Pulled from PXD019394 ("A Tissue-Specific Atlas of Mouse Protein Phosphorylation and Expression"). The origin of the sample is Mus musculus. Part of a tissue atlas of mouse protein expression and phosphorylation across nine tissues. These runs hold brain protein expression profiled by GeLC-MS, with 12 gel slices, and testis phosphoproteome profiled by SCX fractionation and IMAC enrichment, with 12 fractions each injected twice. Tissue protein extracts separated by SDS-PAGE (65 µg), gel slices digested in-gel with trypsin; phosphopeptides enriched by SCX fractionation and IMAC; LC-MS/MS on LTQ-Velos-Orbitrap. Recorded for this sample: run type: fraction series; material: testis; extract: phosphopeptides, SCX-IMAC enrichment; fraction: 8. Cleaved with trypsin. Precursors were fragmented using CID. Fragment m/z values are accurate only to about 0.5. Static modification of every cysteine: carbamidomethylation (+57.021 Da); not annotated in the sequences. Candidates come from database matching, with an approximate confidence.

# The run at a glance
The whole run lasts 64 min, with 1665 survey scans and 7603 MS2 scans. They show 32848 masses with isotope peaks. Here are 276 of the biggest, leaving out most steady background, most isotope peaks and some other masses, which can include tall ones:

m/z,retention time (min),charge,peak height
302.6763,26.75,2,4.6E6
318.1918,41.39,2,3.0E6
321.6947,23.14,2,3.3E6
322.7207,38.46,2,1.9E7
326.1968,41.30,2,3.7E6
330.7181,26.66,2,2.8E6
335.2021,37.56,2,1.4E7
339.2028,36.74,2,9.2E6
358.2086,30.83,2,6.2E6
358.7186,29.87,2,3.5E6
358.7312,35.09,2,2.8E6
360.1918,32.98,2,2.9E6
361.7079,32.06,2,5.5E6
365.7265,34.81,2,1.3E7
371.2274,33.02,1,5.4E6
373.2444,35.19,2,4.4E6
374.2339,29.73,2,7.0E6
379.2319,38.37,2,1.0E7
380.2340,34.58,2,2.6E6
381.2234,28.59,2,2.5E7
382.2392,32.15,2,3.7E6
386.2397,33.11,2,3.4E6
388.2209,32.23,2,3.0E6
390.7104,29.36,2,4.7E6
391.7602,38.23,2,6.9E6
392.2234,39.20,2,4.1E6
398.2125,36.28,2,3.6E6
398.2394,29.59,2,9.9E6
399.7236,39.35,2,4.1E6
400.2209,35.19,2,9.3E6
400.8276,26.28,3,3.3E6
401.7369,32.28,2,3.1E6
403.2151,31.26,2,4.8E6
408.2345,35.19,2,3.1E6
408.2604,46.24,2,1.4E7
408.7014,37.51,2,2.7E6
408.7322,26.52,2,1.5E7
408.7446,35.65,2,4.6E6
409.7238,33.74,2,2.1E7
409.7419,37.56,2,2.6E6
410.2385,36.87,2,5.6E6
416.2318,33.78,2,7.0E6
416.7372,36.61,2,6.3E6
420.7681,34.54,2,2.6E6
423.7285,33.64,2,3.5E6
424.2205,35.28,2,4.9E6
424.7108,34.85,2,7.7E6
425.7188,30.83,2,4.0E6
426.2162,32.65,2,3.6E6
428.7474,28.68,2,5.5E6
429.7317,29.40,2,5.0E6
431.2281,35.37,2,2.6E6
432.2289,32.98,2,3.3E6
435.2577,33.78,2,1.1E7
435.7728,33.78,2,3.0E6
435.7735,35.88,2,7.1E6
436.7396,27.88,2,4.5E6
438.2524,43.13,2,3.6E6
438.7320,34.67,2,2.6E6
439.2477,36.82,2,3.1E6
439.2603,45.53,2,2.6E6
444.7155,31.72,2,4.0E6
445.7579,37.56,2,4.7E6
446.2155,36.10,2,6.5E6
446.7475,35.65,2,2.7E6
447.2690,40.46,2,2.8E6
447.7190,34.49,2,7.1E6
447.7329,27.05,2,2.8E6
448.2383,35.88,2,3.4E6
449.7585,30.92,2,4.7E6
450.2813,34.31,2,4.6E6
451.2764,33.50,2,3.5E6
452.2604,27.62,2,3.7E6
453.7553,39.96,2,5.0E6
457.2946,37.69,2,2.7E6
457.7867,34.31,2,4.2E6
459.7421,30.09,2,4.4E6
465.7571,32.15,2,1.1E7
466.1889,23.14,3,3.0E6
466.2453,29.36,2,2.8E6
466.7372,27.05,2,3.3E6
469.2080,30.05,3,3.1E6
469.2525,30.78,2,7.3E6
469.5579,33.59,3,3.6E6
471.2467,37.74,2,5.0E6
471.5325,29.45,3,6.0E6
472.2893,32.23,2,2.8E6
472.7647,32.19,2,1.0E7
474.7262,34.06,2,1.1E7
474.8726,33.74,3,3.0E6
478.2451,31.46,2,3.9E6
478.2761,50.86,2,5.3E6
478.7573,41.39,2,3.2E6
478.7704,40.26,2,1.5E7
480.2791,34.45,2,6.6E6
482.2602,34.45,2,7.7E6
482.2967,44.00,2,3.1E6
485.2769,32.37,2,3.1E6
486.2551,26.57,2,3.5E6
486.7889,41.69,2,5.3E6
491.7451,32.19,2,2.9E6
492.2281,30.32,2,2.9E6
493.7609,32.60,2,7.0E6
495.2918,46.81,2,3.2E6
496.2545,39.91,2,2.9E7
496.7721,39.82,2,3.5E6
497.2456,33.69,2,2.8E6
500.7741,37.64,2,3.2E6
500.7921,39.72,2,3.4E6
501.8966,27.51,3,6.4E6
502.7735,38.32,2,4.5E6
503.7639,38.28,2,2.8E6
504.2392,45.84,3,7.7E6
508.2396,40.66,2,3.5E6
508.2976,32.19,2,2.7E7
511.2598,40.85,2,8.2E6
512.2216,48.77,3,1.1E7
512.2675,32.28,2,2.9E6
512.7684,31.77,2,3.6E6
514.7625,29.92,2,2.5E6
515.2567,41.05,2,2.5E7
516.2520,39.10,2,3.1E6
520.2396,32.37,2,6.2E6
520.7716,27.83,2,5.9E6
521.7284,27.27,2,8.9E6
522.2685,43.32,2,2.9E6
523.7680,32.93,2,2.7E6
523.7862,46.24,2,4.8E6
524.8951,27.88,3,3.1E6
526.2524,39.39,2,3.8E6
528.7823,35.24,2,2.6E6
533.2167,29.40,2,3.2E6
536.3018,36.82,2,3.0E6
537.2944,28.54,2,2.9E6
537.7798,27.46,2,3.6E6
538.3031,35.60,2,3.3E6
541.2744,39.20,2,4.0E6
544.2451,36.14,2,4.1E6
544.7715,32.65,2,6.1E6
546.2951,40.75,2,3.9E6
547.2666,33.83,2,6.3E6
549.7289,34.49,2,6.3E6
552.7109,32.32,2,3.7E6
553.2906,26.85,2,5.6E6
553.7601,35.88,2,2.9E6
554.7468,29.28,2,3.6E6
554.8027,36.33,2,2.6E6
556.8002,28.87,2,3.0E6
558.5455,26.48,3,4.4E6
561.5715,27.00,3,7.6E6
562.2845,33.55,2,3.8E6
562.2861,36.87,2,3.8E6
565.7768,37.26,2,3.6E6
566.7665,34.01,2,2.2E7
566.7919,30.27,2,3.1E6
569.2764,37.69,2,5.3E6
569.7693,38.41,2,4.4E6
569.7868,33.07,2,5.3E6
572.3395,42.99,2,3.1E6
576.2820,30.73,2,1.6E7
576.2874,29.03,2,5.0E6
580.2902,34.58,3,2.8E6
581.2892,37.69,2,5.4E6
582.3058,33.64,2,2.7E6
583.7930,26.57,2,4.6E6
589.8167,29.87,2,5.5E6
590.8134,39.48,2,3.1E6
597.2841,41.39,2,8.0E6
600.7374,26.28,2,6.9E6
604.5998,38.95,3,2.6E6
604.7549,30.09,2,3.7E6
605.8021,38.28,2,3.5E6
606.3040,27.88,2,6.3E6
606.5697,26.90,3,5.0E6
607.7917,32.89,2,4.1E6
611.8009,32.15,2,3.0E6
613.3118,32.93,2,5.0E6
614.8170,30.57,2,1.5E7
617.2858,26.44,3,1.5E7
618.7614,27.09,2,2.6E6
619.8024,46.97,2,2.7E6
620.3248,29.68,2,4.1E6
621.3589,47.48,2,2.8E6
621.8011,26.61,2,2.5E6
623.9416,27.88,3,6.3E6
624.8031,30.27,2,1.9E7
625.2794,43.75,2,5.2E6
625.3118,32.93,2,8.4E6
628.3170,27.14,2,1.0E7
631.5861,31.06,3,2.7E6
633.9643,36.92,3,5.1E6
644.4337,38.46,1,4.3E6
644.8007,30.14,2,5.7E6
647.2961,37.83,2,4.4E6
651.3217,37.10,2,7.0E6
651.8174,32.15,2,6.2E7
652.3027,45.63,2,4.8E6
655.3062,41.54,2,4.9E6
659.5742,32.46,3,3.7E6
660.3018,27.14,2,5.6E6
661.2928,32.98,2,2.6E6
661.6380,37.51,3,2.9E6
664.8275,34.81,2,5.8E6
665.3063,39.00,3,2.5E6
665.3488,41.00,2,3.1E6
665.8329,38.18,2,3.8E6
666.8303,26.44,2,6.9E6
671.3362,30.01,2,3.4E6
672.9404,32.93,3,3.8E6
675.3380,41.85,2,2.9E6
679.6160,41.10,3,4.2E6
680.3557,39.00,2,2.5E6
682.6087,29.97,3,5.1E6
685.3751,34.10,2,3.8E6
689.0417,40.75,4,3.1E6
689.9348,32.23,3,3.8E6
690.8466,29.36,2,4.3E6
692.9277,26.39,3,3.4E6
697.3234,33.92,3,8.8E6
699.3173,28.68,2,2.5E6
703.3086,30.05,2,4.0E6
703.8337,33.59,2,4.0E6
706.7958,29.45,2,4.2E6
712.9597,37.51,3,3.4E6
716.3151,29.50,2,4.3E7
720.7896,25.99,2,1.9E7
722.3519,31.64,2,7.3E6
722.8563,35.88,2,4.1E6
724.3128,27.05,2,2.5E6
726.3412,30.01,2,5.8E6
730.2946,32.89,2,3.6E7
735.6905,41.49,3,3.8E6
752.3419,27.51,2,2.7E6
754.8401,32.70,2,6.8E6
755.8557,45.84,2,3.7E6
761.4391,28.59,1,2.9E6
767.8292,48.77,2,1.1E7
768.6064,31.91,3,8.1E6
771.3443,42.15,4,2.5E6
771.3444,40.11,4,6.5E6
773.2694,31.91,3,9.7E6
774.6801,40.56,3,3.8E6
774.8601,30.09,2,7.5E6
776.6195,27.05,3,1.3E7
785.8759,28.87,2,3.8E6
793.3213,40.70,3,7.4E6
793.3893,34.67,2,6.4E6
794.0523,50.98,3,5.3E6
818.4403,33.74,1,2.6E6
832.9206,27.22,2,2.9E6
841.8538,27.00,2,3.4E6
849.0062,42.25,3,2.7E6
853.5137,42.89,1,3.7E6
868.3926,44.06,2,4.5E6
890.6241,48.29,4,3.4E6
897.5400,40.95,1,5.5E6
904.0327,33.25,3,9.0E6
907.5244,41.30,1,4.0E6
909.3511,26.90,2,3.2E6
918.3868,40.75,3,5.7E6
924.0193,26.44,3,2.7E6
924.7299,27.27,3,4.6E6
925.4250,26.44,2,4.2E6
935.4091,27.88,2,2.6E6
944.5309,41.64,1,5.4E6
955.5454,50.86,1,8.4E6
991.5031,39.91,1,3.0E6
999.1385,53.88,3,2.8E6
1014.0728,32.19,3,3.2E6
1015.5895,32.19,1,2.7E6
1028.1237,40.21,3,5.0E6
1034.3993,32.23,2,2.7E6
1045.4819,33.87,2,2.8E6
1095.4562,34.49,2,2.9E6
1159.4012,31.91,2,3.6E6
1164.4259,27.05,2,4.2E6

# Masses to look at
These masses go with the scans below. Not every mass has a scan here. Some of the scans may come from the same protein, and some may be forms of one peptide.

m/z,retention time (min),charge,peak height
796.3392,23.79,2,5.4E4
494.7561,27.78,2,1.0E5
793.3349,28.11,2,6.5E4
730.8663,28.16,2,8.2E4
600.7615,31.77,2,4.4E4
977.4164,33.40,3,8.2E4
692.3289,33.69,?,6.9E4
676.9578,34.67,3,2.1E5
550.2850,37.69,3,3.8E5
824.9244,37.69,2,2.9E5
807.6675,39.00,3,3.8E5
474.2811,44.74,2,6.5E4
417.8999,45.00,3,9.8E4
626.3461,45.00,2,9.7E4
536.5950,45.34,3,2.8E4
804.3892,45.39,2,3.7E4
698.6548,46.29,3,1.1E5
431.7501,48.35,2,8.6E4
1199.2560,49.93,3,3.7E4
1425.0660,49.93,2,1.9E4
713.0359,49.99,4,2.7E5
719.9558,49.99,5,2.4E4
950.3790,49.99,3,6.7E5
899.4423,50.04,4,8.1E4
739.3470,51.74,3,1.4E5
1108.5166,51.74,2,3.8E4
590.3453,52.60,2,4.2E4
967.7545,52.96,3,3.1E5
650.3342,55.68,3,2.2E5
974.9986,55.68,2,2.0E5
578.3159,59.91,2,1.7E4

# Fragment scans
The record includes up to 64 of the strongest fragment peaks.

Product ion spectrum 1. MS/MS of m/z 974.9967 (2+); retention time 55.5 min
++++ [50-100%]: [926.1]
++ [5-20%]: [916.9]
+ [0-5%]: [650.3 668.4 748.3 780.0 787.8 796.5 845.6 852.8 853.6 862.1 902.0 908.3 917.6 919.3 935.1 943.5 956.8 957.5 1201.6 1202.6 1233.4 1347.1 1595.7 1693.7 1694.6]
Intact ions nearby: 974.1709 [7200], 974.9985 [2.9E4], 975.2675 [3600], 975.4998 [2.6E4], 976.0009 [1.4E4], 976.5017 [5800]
Peaks accounted for:
| m/z | ion |
|---|---|
| 650.3 | b6-98 |
| 852.8 | b16-98(2+) |
| 902.0 | b16(2+) |
| 908.3 | b9-98 |
| 916.9 | y16-18(2+) or y16-17(2+) |
| 919.3 | b8 |
| 926.1 | p-98(2+) |
| 1201.6 | y11 |
| 1202.6 | y11 iso1 |
| 1595.7 | y15-98 |
| 1693.7 | y15 |
| 1694.6 | y15 iso1 |
Match: VRPLS(+79.97)DGNSPWSSLLIK (85%) or another sequence or form (15%)
Protein: Mitogen-activated protein kinase kinase kinase 21 (Map3k21, Q8VDG6)

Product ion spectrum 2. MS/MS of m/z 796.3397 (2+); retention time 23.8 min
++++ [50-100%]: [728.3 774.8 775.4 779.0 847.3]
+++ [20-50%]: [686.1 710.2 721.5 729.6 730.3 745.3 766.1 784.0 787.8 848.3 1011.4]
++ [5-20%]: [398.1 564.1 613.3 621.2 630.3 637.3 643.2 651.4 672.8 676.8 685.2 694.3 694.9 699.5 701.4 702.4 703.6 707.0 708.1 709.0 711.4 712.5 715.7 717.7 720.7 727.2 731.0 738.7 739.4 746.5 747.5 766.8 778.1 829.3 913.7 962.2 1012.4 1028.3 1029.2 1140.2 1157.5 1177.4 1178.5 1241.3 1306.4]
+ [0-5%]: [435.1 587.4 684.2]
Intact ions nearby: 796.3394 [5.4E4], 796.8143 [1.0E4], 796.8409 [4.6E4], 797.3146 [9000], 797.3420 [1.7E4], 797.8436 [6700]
Peaks accounted for:
| m/z | ion |
|---|---|
| 398.1 | b3-17 |
| 435.1 | y4 |
| 564.1 | y5 |
| 613.3 | b5-17 |
| 630.3 | b5 |
| 694.3 | b12(2+) |
| 717.7 | y13(2+) |
| 727.2 | b6-18 |
| 728.3 | b6-17 |
| 745.3 | b6 |
| 746.5 | b6 iso1 |
| 829.3 | y8-18 |
| 847.3 | y8 |
| 848.3 | y8 iso1 |
| 962.2 | y9 |
| 1011.4 | b9-17 |
| 1012.4 | b9-17 iso1 |
| 1028.3 | b9 |
| 1029.2 | b9 iso1 |
| 1157.5 | b10 |
| 1177.4 | y11 |
| 1178.5 | y11 iso1 |
| 1241.3 | b11-17 |
| 1306.4 | y12 |
Match: (+43.01)-NKESKDPADETEAD (80%) or another sequence or form (20%)
Protein: Stathmin (Stmn1, P54227), if the peptide is right

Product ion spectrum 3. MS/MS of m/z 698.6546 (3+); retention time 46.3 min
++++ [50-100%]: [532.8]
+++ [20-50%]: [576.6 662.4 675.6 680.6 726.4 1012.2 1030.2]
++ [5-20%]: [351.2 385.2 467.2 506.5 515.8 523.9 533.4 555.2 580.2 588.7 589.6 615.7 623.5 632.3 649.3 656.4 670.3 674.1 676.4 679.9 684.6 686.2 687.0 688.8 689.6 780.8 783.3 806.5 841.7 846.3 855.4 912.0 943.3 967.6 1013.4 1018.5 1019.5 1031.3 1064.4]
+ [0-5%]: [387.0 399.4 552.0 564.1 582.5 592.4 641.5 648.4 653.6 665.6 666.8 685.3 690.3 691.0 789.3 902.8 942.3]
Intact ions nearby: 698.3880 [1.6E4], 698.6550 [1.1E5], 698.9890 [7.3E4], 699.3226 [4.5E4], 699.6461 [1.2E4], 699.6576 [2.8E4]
Peaks accounted for:
| m/z | ion |
|---|---|
| 385.2 | y3 |
| 523.9 | y10-18(2+) |
| 532.8 | y10(2+) |
| 576.6 | y11(2+) |
| 592.4 | b12-98(2+) |
| 632.3 | b12-18(2+) |
| 641.5 | b12(2+) |
| 656.4 | y12(2+) |
| 670.3 | b6 |
| 684.6 | b13(2+) or b14-98(2+) |
| 685.3 | b7-98 |
| 726.4 | y6 |
| 783.3 | b7 |
| 806.5 | b16-98(2+) |
| 846.3 | b16-18(2+) |
| 855.4 | b16(2+) |
| 912.0 | b17(2+) |
| 943.3 | b8 |
| 967.6 | y9 |
| 1030.2 | b9 |
| 1031.3 | b9 iso1 |
Match: RSS(+79.97)DSGLCSPPGSPLMLPR (35%) or RSSDS(+79.97)GLCSPPGSPLMLPR (30%) or RS(+79.97)SDSGLCSPPGSPLMLPR (30%)
Protein: Mitogen-activated protein kinase kinase kinase 21 (Map3k21, Q8VDG6)

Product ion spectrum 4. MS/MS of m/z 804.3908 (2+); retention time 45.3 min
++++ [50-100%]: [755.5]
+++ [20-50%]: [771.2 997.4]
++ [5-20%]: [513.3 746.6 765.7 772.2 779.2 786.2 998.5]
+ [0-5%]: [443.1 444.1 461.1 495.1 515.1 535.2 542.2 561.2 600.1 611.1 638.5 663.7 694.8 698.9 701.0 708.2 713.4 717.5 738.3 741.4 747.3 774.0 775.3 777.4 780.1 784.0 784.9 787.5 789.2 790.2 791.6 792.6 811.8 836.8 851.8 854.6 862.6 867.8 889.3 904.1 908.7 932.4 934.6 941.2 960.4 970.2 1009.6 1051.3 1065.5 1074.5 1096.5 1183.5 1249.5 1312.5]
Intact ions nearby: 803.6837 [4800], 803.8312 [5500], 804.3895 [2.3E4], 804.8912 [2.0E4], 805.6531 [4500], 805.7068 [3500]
Peaks accounted for:
| m/z | ion |
|---|---|
| 495.1 | b4-17 |
| 513.3 | b5-98 |
| 611.1 | b5 |
| 708.2 | b6 |
| 755.5 | p-98(2+) |
| 970.2 | b8 |
| 997.4 | y9 |
| 998.5 | y9 iso1 |
| 1183.5 | y11 |
Match: S(+79.97)KESVPDFPLSPPK (95%)
Protein: Stathmin (Stmn1, P54227)

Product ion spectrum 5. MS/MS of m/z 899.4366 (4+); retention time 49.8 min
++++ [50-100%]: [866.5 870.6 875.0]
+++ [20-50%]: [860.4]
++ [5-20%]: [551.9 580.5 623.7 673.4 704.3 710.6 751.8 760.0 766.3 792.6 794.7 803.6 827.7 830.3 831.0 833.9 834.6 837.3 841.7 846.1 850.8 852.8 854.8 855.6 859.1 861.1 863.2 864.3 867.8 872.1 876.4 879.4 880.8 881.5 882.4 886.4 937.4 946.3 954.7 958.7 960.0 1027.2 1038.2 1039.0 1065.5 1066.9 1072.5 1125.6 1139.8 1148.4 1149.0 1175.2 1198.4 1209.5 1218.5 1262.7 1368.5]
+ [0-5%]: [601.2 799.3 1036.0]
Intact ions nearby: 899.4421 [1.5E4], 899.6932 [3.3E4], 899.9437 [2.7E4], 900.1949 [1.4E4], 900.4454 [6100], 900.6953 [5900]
Peaks accounted for:
| m/z | ion |
|---|---|
| 580.5 | y12(2+) |
| 673.4 | y14(2+) |
| 710.6 | y23(3+) |
| 751.8 | y16(2+) |
| 766.3 | y24(3+) |
| 792.6 | y7 |
| 872.1 | y19-18(2+) |
| 875.0 | p-98(4+) |
| 881.5 | y19(2+) |
| 937.4 | y20(2+) |
| 1027.2 | b22-98(2+) |
| 1065.5 | y23(2+) |
| 1072.5 | b10 |
| 1125.6 | b23(2+) |
| 1149.0 | y24(2+) or y25-98(2+) |
| 1218.5 | b25(2+) |
| 1368.5 | b14-98 |
Match: AHSS(+79.97)PASLQLGAVS(+79.97)PGTLTASGVVSGPAAAPAAQHLR (50%) or AHS(+79.97)SPASLQLGAVS(+79.97)PGTLTASGVVSGPAAAPAAQHLR (10%) or AHSSPAS(+79.97)LQLGAVS(+79.97)PGTLTASGVVSGPAAAPAAQHLR (10%) or AHSS(+79.97)PAS(+79.97)LQLGAVSPGTLTASGVVSGPAAAPAAQHLR (5%) or another sequence or form (25%)
Protein: Transcriptional coactivator YAP1 (Yap1, P46938), if the peptide is right

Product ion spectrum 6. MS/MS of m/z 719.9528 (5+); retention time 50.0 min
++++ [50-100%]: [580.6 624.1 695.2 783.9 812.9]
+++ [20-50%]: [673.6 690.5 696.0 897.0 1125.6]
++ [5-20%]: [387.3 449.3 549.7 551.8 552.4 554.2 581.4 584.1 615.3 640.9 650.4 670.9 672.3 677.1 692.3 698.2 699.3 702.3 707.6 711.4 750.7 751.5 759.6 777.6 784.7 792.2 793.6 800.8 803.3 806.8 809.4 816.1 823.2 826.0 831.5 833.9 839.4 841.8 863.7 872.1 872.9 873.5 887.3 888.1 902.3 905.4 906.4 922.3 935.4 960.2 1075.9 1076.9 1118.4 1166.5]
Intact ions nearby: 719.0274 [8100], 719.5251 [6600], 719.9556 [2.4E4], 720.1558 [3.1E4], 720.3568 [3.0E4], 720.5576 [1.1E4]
Peaks accounted for:
| m/z | ion |
|---|---|
| 551.8 | b12-98(2+) or y11(2+) |
| 580.6 | y12(2+) |
| 624.1 | y5 |
| 650.4 | b13(2+) |
| 695.2 | y6 |
| 696.0 | y6 iso1 |
| 792.2 | y7 |
| 841.8 | y27(3+) |
| 922.3 | y29(3+) |
| 1075.9 | b22(2+) |
| 1125.6 | b23(2+) |
Match: AHSS(+79.97)PASLQLGAVS(+79.97)PGTLTASGVVSGPAAAPAAQHLR picked at isotope +1 (15%) or AHSS(+79.97)PASLQLGAVSPGTLT(+79.97)ASGVVSGPAAAPAAQHLR picked at isotope +1 (15%) or AHSS(+79.97)PASLQLGAVSPGTLTAS(+79.97)GVVSGPAAAPAAQHLR picked at isotope +1 (10%) or another sequence or form (60%)
Protein: Transcriptional coactivator YAP1 (Yap1, P46938), if the peptide is right

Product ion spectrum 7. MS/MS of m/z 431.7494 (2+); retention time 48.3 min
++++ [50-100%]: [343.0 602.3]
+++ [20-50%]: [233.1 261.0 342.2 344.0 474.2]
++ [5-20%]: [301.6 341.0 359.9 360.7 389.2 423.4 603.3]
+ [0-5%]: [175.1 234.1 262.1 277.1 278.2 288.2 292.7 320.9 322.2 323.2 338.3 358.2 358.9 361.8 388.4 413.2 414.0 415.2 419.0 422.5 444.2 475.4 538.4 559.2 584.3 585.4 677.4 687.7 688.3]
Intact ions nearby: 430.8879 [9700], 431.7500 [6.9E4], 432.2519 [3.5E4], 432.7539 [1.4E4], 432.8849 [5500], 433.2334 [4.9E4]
Peaks accounted for:
| m/z | ion |
|---|---|
| 175.1 | y1 |
| 233.1 | a2 |
| 261.0 | b2 |
| 288.2 | y2 |
| 301.6 | y5(2+) |
| 389.2 | y3 |
| 474.2 | b4 |
| 475.4 | b4 iso1 |
| 602.3 | y5 |
| 603.3 | y5 iso1 |
| 688.3 | b6 |
Match: M(+15.99)LGRTLR (98%)
Protein: Glutamyl-tRNA(Gln) amidotransferase subunit A, mitochondrial (Qrsl1, Q9CZN8)

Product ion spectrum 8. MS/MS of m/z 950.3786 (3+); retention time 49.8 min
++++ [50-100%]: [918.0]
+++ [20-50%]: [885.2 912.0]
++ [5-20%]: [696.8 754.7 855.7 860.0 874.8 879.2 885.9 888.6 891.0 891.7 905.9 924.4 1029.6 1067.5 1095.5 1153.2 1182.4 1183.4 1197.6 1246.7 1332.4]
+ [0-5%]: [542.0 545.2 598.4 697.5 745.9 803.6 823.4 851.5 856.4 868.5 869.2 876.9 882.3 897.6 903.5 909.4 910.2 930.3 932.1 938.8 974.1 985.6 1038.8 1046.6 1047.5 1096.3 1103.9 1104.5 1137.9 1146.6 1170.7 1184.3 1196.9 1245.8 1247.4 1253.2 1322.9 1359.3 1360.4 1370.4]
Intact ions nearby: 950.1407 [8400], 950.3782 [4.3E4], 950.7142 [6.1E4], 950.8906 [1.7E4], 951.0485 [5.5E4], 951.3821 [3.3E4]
Peaks accounted for:
| m/z | ion |
|---|---|
| 545.2 | b5 |
| 745.9 | y11(2+) |
| 885.2 | b8-18 |
| 918.0 | p-98(3+) |
| 974.1 | y15(2+) |
| 1095.5 | y17(2+) |
| 1153.2 | y18(2+) |
Match: ADGDWDDQEVLDYFS(+79.97)DKES(+79.97)AKQK (60%) or ADGDWDDQEVLDY(+79.97)FSDKES(+79.97)AKQK (20%) or ADGDWDDQEVLDY(+79.97)FS(+79.97)DKESAKQK (20%)
Protein: Bcl-2-associated transcription factor 1 (Bclaf1, Q8K019)

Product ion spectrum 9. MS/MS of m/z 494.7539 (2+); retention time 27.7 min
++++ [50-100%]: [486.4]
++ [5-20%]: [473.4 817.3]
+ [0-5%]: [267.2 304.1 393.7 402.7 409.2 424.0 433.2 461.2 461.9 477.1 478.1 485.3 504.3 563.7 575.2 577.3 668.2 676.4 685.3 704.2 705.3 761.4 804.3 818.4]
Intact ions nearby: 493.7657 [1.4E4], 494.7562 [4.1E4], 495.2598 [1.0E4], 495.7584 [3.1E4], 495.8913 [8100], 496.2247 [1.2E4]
Peaks accounted for:
| m/z | ion |
|---|---|
| 304.1 | y2 |
| 485.3 | b4 |
| 575.2 | y5 |
| 704.2 | y6 |
| 705.3 | y6 iso1 |
| 817.3 | y7 |
| 818.4 | y7 iso1 |
Match: (+43.01)-KLEAAEER (90%)
Protein: Stathmin (Stmn1, P54227) (or a close relative)

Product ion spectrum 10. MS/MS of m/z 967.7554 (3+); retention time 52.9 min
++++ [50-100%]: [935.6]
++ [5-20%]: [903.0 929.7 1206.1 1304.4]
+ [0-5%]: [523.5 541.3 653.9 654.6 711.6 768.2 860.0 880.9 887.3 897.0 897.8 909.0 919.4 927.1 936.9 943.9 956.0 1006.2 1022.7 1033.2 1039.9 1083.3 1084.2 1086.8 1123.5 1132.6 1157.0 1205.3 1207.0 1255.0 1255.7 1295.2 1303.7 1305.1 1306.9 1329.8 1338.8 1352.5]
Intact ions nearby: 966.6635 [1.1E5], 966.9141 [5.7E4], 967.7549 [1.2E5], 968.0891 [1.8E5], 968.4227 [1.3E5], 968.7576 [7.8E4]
Peaks accounted for:
| m/z | ion |
|---|---|
| 909.0 | y15(2+) |
| 929.7 | b15(2+) |
| 1303.7 | y22(2+) |
Match: KS(+79.97)PVFSDEDS(+79.97)DLDFDIGKLEQQTK (80%) or another sequence or form (20%)
Protein: U3 small nucleolar ribonucleoprotein protein MPP10 (Mphosph10, Q810V0), if the peptide is right

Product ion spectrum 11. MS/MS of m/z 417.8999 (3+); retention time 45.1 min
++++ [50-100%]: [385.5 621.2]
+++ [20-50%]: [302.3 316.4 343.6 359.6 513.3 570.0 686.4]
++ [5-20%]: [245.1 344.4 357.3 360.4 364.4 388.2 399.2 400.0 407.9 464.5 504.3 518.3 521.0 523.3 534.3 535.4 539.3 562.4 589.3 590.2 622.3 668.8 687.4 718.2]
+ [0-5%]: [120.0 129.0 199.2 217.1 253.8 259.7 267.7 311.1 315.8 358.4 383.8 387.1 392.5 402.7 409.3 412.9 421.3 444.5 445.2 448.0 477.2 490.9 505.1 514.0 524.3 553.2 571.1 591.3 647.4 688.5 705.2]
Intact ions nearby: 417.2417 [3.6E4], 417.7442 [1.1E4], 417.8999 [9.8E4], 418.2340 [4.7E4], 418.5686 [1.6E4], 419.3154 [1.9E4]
Peaks accounted for:
| m/z | ion |
|---|---|
| 302.3 | y5-18(2+) |
| 316.4 | b6(2+) |
| 357.3 | y3 |
| 359.6 | y6(2+) |
| 364.4 | b3 |
| 385.5 | p-98(3+) |
| 388.2 | y7(2+) |
| 399.2 | b8-98(2+) |
| 477.2 | b4 |
| 513.3 | y9(2+) |
| 523.3 | y5-98 |
| 534.3 | b5 |
| 570.0 | y10(2+) |
| 621.2 | y5 |
| 622.3 | y5 iso1 |
| 718.2 | y6 |
Match: LLHLGPPS(+79.97)PLK (99%)
Protein: Securin (Pttg1, Q9CQJ7)

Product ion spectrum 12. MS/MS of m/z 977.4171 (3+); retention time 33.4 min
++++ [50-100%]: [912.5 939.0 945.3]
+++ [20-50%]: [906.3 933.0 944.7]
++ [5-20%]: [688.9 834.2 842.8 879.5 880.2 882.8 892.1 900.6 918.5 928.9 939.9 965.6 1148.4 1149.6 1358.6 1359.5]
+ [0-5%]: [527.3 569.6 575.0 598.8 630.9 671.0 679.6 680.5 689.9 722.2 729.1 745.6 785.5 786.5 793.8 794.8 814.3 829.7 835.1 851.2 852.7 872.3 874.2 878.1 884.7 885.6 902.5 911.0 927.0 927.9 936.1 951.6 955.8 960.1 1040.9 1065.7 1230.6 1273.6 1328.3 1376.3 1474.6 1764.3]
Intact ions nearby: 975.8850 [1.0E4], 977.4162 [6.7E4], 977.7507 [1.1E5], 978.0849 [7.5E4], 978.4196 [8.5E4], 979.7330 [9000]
Peaks accounted for:
| m/z | ion |
|---|---|
| 527.3 | b4 |
| 679.6 | y13(2+) |
| 814.3 | b7 |
| 834.2 | y8-17 |
| 842.8 | b14-98(2+) |
| 851.2 | y8 |
| 882.8 | b14-18(2+) |
| 892.1 | b14(2+) |
| 944.7 | p-98(3+) |
| 1148.4 | y11 |
| 1149.6 | y11 iso1 |
| 1358.6 | y13 |
| 1359.5 | y13 iso1 |
| 1474.6 | b12-98 |
Match: LREQGTES(+79.97)RS(+79.97)ST(+79.97)PLPTVSSSAENTR (25%) or LREQGTES(+79.97)RSS(+79.97)T(+79.97)PLPTVSSSAENTR (15%) or LREQGTES(+79.97)RS(+79.97)S(+79.97)TPLPTVSSSAENTR (10%) or LREQGTESRS(+79.97)S(+79.97)T(+79.97)PLPTVSSSAENTR (10%) or another sequence or form (40%)
Protein: Lamina-associated polypeptide 2, isoforms alpha/zeta (Tmpo, Q61033), if the peptide is right

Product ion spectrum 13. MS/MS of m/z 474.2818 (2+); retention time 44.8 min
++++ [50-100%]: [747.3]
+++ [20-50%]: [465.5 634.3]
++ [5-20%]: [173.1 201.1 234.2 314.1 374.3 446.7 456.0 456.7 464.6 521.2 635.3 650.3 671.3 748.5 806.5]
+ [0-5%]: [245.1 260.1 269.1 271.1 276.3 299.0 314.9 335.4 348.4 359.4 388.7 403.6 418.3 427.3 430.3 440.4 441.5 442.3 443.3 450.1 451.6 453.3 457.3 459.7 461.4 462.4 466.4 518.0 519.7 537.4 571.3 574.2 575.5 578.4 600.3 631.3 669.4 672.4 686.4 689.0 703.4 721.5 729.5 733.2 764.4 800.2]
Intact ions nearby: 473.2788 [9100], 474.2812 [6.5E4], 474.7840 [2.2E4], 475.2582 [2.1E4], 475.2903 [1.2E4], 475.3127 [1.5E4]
Peaks accounted for:
| m/z | ion |
|---|---|
| 173.1 | a2 |
| 201.1 | b2 |
| 314.1 | b3 |
| 374.3 | y6(2+) |
| 427.3 | b4 |
| 465.5 | p-18(2+) |
| 521.2 | y4 |
| 634.3 | y5 |
| 635.3 | y5 iso1 |
| 747.3 | y6 |
| 748.5 | y6 iso1 |
Match: SIIIWTSK (99%)
Protein: Intraflagellar transport protein 122 homolog (Ift122, Q6NWV3)

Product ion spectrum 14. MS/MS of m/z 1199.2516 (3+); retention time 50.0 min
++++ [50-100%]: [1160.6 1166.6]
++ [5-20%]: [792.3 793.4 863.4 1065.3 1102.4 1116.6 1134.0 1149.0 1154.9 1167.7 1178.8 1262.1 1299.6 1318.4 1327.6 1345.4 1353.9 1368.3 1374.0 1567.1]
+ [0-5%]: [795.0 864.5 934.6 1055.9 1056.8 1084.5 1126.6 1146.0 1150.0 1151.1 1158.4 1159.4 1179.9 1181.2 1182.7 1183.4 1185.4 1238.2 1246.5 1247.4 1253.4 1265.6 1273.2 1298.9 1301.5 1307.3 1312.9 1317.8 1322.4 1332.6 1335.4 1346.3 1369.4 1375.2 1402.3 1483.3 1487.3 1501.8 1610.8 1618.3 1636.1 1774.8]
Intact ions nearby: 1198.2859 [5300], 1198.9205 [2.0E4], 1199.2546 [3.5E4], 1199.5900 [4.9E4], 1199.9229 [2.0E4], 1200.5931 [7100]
Peaks accounted for:
| m/z | ion |
|---|---|
| 792.3 | y7 |
| 793.4 | y7 iso1 |
| 863.4 | y8 |
| 864.5 | y8 iso1 |
| 1065.3 | y23(2+) |
| 1102.4 | y11 or b12-98 |
| 1149.0 | y25-98(2+) or y24(2+) |
| 1159.4 | y12 |
| 1166.6 | p-98(3+) |
| 1183.4 | b12-17 |
| 1262.1 | y27(2+) |
| 1299.6 | b13 |
| 1317.8 | b29-98(2+) |
| 1327.6 | y14-18 |
| 1345.4 | y14 |
| 1346.3 | y14 iso1 |
| 1368.3 | b14-98 |
| 1369.4 | b14-98 iso1 |
| 1501.8 | y16 |
Match: AHSS(+79.97)PASLQLGAVS(+79.97)PGTLTASGVVSGPAAAPAAQHLR picked at isotope +1 (55%) or AHS(+79.97)SPASLQLGAVS(+79.97)PGTLTASGVVSGPAAAPAAQHLR picked at isotope +1 (15%) or AHSSPAS(+79.97)LQLGAVS(+79.97)PGTLTASGVVSGPAAAPAAQHLR picked at isotope +1 (10%) or another sequence or form (20%)
Protein: Transcriptional coactivator YAP1 (Yap1, P46938), if the peptide is right

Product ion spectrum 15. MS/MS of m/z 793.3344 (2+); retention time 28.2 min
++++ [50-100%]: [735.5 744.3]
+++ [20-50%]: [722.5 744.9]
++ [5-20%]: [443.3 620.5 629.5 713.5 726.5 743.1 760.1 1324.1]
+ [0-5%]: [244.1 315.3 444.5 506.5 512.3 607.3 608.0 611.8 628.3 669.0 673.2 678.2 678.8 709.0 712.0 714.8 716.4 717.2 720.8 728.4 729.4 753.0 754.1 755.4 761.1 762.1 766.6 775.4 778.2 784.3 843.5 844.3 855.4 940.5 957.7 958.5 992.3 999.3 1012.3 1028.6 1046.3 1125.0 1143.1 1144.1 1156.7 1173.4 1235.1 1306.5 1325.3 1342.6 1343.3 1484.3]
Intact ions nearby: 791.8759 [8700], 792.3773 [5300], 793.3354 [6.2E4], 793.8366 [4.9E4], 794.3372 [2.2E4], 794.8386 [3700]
Peaks accounted for:
| m/z | ion |
|---|---|
| 244.1 | y2 |
| 443.3 | y4 |
| 444.5 | y4 iso1 |
| 629.5 | y12-98(2+) |
| 728.4 | y7 |
| 729.4 | y7 iso1 |
| 743.1 | b6 or y13(2+) |
| 744.3 | p-98(2+) |
| 760.1 | b7-98 |
| 784.3 | p-18(2+) |
| 843.5 | y8 |
| 958.5 | y9 |
| 1342.6 | b12 |
Match: TET(+79.97)SEDDLGDKAPK (50%) or TETS(+79.97)EDDLGDKAPK (45%)
Protein: Receptor expression-enhancing protein 2 (Reep2, Q8VCD6)

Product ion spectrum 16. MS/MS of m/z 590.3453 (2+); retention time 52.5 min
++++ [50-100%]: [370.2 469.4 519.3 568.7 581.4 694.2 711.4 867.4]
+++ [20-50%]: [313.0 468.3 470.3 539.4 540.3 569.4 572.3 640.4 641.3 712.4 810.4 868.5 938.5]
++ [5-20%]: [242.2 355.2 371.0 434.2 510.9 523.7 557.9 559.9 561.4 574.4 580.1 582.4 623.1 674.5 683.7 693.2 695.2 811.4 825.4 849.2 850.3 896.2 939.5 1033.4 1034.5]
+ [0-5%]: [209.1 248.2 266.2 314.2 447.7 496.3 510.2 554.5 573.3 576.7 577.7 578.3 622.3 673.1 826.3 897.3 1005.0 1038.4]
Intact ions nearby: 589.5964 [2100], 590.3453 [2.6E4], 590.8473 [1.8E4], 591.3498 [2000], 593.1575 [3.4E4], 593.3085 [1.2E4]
Peaks accounted for:
| m/z | ion |
|---|---|
| 242.2 | b2 |
| 266.2 | y2-18 |
| 468.3 | y4 or b4-17 |
| 938.5 | y8 |
| 939.5 | y8 iso1 |
| 1033.4 | b9 |
| 1034.5 | b9 iso1 |
Match: KLDKNLPSHK (98%)
Protein: Hormonally up-regulated neu tumor-associated kinase (Hunk, O88866)

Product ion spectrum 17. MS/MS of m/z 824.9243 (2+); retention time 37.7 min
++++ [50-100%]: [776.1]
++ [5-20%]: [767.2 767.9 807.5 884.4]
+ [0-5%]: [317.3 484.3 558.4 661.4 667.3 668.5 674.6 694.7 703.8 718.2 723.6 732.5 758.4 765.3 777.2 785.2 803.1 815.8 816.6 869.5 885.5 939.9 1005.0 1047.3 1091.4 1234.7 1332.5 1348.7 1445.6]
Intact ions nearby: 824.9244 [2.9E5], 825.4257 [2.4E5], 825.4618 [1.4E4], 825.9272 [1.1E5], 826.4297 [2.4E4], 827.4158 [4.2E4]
Peaks accounted for:
| m/z | ion |
|---|---|
| 558.4 | y5 |
| 667.3 | b6-98 |
| 767.2 | y13(2+) |
| 776.1 | p-98(2+) |
| 884.4 | y8 |
| 885.5 | y8 iso1 |
| 1091.4 | b9 |
| 1234.7 | b11-98 |
| 1332.5 | b11 |
| 1445.6 | b12 |
Match: DVINRS(+79.97)PTQLQLGK (98%)
Protein: Rho GTPase-activating protein 32 (Arhgap32, Q811P8)

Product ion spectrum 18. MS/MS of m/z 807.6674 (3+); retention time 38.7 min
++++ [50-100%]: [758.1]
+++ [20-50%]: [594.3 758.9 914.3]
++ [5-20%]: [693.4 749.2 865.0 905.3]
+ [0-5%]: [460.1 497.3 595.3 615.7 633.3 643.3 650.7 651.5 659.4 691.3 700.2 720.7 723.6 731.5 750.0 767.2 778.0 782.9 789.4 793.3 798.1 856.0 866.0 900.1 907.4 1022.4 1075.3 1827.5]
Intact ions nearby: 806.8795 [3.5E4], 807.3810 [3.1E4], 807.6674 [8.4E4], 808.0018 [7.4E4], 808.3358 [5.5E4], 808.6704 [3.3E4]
Peaks accounted for:
| m/z | ion |
|---|---|
| 594.3 | y6 |
| 595.3 | y6 iso1 |
| 650.7 | b11(2+) |
| 651.5 | b12-98(2+) |
| 693.4 | y7 |
| 700.2 | b12(2+) |
| 758.1 | b13(2+) |
| 798.1 | b14-18(2+) |
| 856.0 | b15-18(2+) |
| 865.0 | b15(2+) |
| 905.3 | b16-18(2+) |
| 907.4 | y9 |
| 914.3 | b16(2+) or b17-98(2+) |
| 1022.4 | y10 |
Match: TFS(+79.97)HSDGEDEDVDVDVPGPAPR (35%) or TFSHS(+79.97)DGEDEDVDVDVPGPAPR (30%) or T(+79.97)FSHSDGEDEDVDVDVPGPAPR (20%)
Protein: High affinity cAMP-specific and IBMX-insensitive 3',5'-cyclic phosphodiesterase 8A (Pde8a, O88502)

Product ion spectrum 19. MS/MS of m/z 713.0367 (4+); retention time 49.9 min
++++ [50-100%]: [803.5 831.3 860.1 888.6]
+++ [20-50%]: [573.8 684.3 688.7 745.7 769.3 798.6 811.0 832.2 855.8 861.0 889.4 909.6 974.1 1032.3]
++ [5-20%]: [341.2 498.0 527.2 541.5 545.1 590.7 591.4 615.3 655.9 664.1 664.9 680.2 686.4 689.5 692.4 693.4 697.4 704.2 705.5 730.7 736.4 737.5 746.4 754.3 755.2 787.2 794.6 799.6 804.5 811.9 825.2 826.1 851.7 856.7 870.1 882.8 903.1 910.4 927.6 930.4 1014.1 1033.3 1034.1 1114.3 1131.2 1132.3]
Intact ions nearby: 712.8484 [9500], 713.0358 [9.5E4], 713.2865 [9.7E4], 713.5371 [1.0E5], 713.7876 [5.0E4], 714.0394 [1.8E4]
Peaks accounted for:
| m/z | ion |
|---|---|
| 341.2 | b4-18 |
| 527.2 | b5-18 |
| 545.1 | b5 |
| 573.8 | y13(3+) |
| 615.3 | y10-98(2+) |
| 680.2 | b12(2+) |
| 688.7 | p-98(4+) |
| 692.4 | y16(3+) |
| 730.7 | y17(3+) |
| 745.7 | y11(2+) |
| 754.3 | y12-98(2+) |
| 769.3 | y18(3+) |
| 798.6 | y19-98(3+) |
| 803.5 | y12(2+) |
| 811.0 | y13-98(2+) |
| 831.3 | y19(3+) |
| 860.1 | y13(2+) |
| 870.1 | b15-98(2+) |
| 888.6 | y21(3+) |
| 909.6 | y14(2+) |
| 927.6 | b16-98(2+) |
| 974.1 | y15(2+) |
| 1032.3 | b9 |
| 1033.3 | b9 iso1 |
Match: ADGDWDDQEVLDYFS(+79.97)DKES(+79.97)AKQK (95%)
Protein: Bcl-2-associated transcription factor 1 (Bclaf1, Q8K019)

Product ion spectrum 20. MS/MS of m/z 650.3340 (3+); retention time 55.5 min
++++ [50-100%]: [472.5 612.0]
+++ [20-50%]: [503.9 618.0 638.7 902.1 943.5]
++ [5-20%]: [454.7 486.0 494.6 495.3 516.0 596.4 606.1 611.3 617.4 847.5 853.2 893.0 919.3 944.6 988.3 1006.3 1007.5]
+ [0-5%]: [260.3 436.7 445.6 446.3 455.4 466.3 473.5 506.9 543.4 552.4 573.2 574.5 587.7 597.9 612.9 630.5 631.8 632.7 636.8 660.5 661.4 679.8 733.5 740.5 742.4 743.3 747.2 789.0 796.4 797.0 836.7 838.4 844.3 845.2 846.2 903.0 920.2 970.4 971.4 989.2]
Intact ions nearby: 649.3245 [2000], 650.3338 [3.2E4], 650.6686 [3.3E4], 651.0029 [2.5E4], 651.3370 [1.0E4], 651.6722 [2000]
Peaks accounted for:
| m/z | ion |
|---|---|
| 454.7 | b9-98(2+) |
| 466.3 | b4 |
| 472.5 | y8(2+) |
| 503.9 | b9(2+) |
| 516.0 | y9(2+) |
| 596.4 | b11-98(2+) |
| 618.0 | p-98(3+) |
| 660.5 | y6 |
| 661.4 | y6 iso1 |
| 742.4 | y13(2+) |
| 796.4 | b15-98(2+) |
| 847.5 | y15(2+) |
| 853.2 | b16-98(2+) |
| 902.1 | b16(2+) |
| 919.3 | b8 |
| 920.2 | b8 iso1 |
| 943.5 | y8 |
| 944.6 | y8 iso1 |
| 1006.3 | b9 |
| 1007.5 | b9 iso1 |
Match: VRPLS(+79.97)DGNSPWSSLLIK (85%) or VRPLSDGNS(+79.97)PWSSLLIK (15%)
Protein: Mitogen-activated protein kinase kinase kinase 21 (Map3k21, Q8VDG6)

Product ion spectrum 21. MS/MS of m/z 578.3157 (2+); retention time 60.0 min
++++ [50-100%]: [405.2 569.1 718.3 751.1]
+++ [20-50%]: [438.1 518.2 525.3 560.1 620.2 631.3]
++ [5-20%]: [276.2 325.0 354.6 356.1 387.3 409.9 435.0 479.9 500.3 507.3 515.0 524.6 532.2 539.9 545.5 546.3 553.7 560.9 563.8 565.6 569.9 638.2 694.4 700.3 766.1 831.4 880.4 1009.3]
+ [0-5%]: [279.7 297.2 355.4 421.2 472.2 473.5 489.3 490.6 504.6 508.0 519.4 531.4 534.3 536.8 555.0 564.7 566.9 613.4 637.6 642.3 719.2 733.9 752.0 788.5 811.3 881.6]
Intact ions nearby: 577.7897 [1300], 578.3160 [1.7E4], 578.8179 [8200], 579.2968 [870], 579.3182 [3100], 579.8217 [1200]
Peaks accounted for:
| m/z | ion |
|---|---|
| 276.2 | y2 |
| 297.2 | a3 |
| 325.0 | b3 |
| 405.2 | y3 |
| 421.2 | b4-17 |
| 438.1 | b4 |
| 500.3 | y4-18 |
| 507.3 | b5-18 |
| 518.2 | y4 |
| 519.4 | y4 iso1 |
| 525.3 | b5 |
| 569.1 | p-18(2+) |
| 620.2 | b6-18 |
| 631.3 | y5 |
| 638.2 | b6 |
| 700.3 | y6-18 |
| 718.3 | y6 |
| 719.2 | y6 iso1 |
| 751.1 | b7 |
| 752.0 | b7 iso1 |
| 831.4 | y7 |
| 880.4 | b8 |
| 1009.3 | b9 |
Match: (-17.03)-QNVLSLLEEK (99%)
Protein: Fibronectin type 3 and ankyrin repeat domains 1 protein (Fank1, Q9DAM9)

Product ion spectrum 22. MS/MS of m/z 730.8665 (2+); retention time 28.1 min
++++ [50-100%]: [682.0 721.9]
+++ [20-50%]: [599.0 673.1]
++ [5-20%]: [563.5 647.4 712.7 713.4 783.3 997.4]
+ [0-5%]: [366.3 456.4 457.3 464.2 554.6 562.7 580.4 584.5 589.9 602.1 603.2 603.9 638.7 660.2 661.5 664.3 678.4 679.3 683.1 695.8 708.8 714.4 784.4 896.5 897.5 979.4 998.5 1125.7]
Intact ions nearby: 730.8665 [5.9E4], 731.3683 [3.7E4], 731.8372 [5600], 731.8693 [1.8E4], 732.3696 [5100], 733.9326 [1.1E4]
Peaks accounted for:
| m/z | ion |
|---|---|
| 366.3 | b4-98 |
| 563.5 | y10(2+) |
| 580.4 | b6-98 |
| 589.9 | y11-18(2+) |
| 599.0 | y11(2+) |
| 647.4 | y12(2+) |
| 660.2 | b6-18 |
| 678.4 | b6 |
| 679.3 | b6 iso1 |
| 682.0 | p-98(2+) |
| 721.9 | p-18(2+) |
| 783.3 | y7 |
| 784.4 | y7 iso1 |
| 896.5 | y8 |
| 897.5 | y8 iso1 |
| 997.4 | y9 |
| 998.5 | y9 iso1 |
Match: S(+79.97)PAKTITPQNAPR (99%)
Protein: Bcl-2-associated transcription factor 1 (Bclaf1, Q8K019)

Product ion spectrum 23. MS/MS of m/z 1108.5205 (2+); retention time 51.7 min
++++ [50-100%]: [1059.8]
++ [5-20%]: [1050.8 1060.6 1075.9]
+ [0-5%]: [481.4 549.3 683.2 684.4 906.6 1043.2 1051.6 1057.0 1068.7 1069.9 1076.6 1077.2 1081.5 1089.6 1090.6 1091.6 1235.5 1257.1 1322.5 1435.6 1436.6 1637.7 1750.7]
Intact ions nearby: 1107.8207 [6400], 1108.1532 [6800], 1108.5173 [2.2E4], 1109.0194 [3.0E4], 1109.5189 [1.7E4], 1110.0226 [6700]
Peaks accounted for:
| m/z | ion |
|---|---|
| 481.4 | b5-98 |
| 683.2 | b7-98 |
| 1059.8 | p-98(2+) |
| 1435.6 | y13 |
| 1436.6 | y13 iso1 |
Match: ARAS(+79.97)LSDLSSLEEVEGMSVR (85%) or ARASLS(+79.97)DLSSLEEVEGMSVR (5%)
Protein: E3 ubiquitin-protein ligase RNF34 (Rnf34, Q99KR6)

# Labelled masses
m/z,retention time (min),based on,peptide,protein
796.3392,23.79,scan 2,(+43.01)-NKESKDPADETEAD (uncertain),"Stmn1, if the peptide is right"
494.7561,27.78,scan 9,(+43.01)-KLEAAEER,Stmn1 (or a close relative)
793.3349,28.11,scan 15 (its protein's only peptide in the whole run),TET(+79.97)SEDDLGDKAPK (site uncertain),Reep2 (rests on one peptide)
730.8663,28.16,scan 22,S(+79.97)PAKTITPQNAPR,Bclaf1
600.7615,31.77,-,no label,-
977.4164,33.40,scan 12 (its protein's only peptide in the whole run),LREQGTES(+79.97)RS(+79.97)ST(+79.97)PLPTVSSSAENTR (only a guess),"Tmpo, if the peptide is right (rests on one peptide)"
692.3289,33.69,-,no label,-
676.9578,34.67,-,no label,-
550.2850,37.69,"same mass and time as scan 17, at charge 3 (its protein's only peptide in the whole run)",DVINRS(+79.97)PTQLQLGK,Arhgap32 (rests on one peptide)
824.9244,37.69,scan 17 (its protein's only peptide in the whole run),DVINRS(+79.97)PTQLQLGK,Arhgap32 (rests on one peptide)
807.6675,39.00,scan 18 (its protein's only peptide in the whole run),TFS(+79.97)HSDGEDEDVDVDVPGPAPR (site uncertain),Pde8a (rests on one peptide)
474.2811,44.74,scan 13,SIIIWTSK,Ift122
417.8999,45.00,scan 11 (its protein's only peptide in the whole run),LLHLGPPS(+79.97)PLK,Pttg1 (rests on one peptide)
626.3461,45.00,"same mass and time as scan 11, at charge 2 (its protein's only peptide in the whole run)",LLHLGPPS(+79.97)PLK,Pttg1 (rests on one peptide)
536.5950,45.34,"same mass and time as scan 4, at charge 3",S(+79.97)KESVPDFPLSPPK,Stmn1
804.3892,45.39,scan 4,S(+79.97)KESVPDFPLSPPK,Stmn1
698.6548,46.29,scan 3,RSS(+79.97)DSGLCSPPGSPLMLPR (site uncertain),Map3k21
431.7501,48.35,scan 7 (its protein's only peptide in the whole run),M(+15.99)LGRTLR,Qrsl1 (rests on one peptide)
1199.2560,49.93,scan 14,AHSS(+79.97)PASLQLGAVS(+79.97)PGTLTASGVVSGPAAAPAAQHLR picked at isotope +1 (uncertain),"Yap1, if the peptide is right"
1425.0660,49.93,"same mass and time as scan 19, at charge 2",ADGDWDDQEVLDYFS(+79.97)DKES(+79.97)AKQK,Bclaf1
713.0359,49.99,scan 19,ADGDWDDQEVLDYFS(+79.97)DKES(+79.97)AKQK,Bclaf1
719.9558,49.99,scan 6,AHSS(+79.97)PASLQLGAVS(+79.97)PGTLTASGVVSGPAAAPAAQHLR picked at isotope +1 (only a guess),"Yap1, if the peptide is right"
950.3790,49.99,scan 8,ADGDWDDQEVLDYFS(+79.97)DKES(+79.97)AKQK (site uncertain),Bclaf1
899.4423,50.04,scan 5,AHSS(+79.97)PASLQLGAVS(+79.97)PGTLTASGVVSGPAAAPAAQHLR (only a guess),"Yap1, if the peptide is right"
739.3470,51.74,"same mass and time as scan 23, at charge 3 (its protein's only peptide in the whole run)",ARAS(+79.97)LSDLSSLEEVEGMSVR (site uncertain),Rnf34 (rests on one peptide)
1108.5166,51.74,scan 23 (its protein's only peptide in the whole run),ARAS(+79.97)LSDLSSLEEVEGMSVR (site uncertain),Rnf34 (rests on one peptide)
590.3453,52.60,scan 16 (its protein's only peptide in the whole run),KLDKNLPSHK,Hunk (rests on one peptide)
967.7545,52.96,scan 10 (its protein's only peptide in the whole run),KS(+79.97)PVFSDEDS(+79.97)DLDFDIGKLEQQTK (uncertain),"Mphosph10, if the peptide is right (rests on one peptide)"
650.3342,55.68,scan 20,VRPLS(+79.97)DGNSPWSSLLIK (site uncertain),Map3k21
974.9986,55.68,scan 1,VRPLS(+79.97)DGNSPWSSLLIK,Map3k21
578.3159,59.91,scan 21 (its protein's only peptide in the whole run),(-17.03)-QNVLSLLEEK,Fank1 (rests on one peptide)

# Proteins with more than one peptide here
- Scans 1, 3 and 20: 2 peptides of Mitogen-activated protein kinase kinase kinase 21 (Map3k21, Q8VDG6). These scans cover residues 519-537 and 594-610 of its 1002 residues.
- Scans 4 and 9: 2 peptides of Stathmin (Stmn1, P54227). These scans cover residues 28-41 and 53-60 of its 149 residues. 1 of the peptides could also come from a close relative. Scan 2 may belong here too.
- Scans 8, 19 and 22: 2 peptides of Bcl-2-associated transcription factor 1 (Bclaf1, Q8K019). These scans cover residues 299-311 and 369-391 of its 919 residues.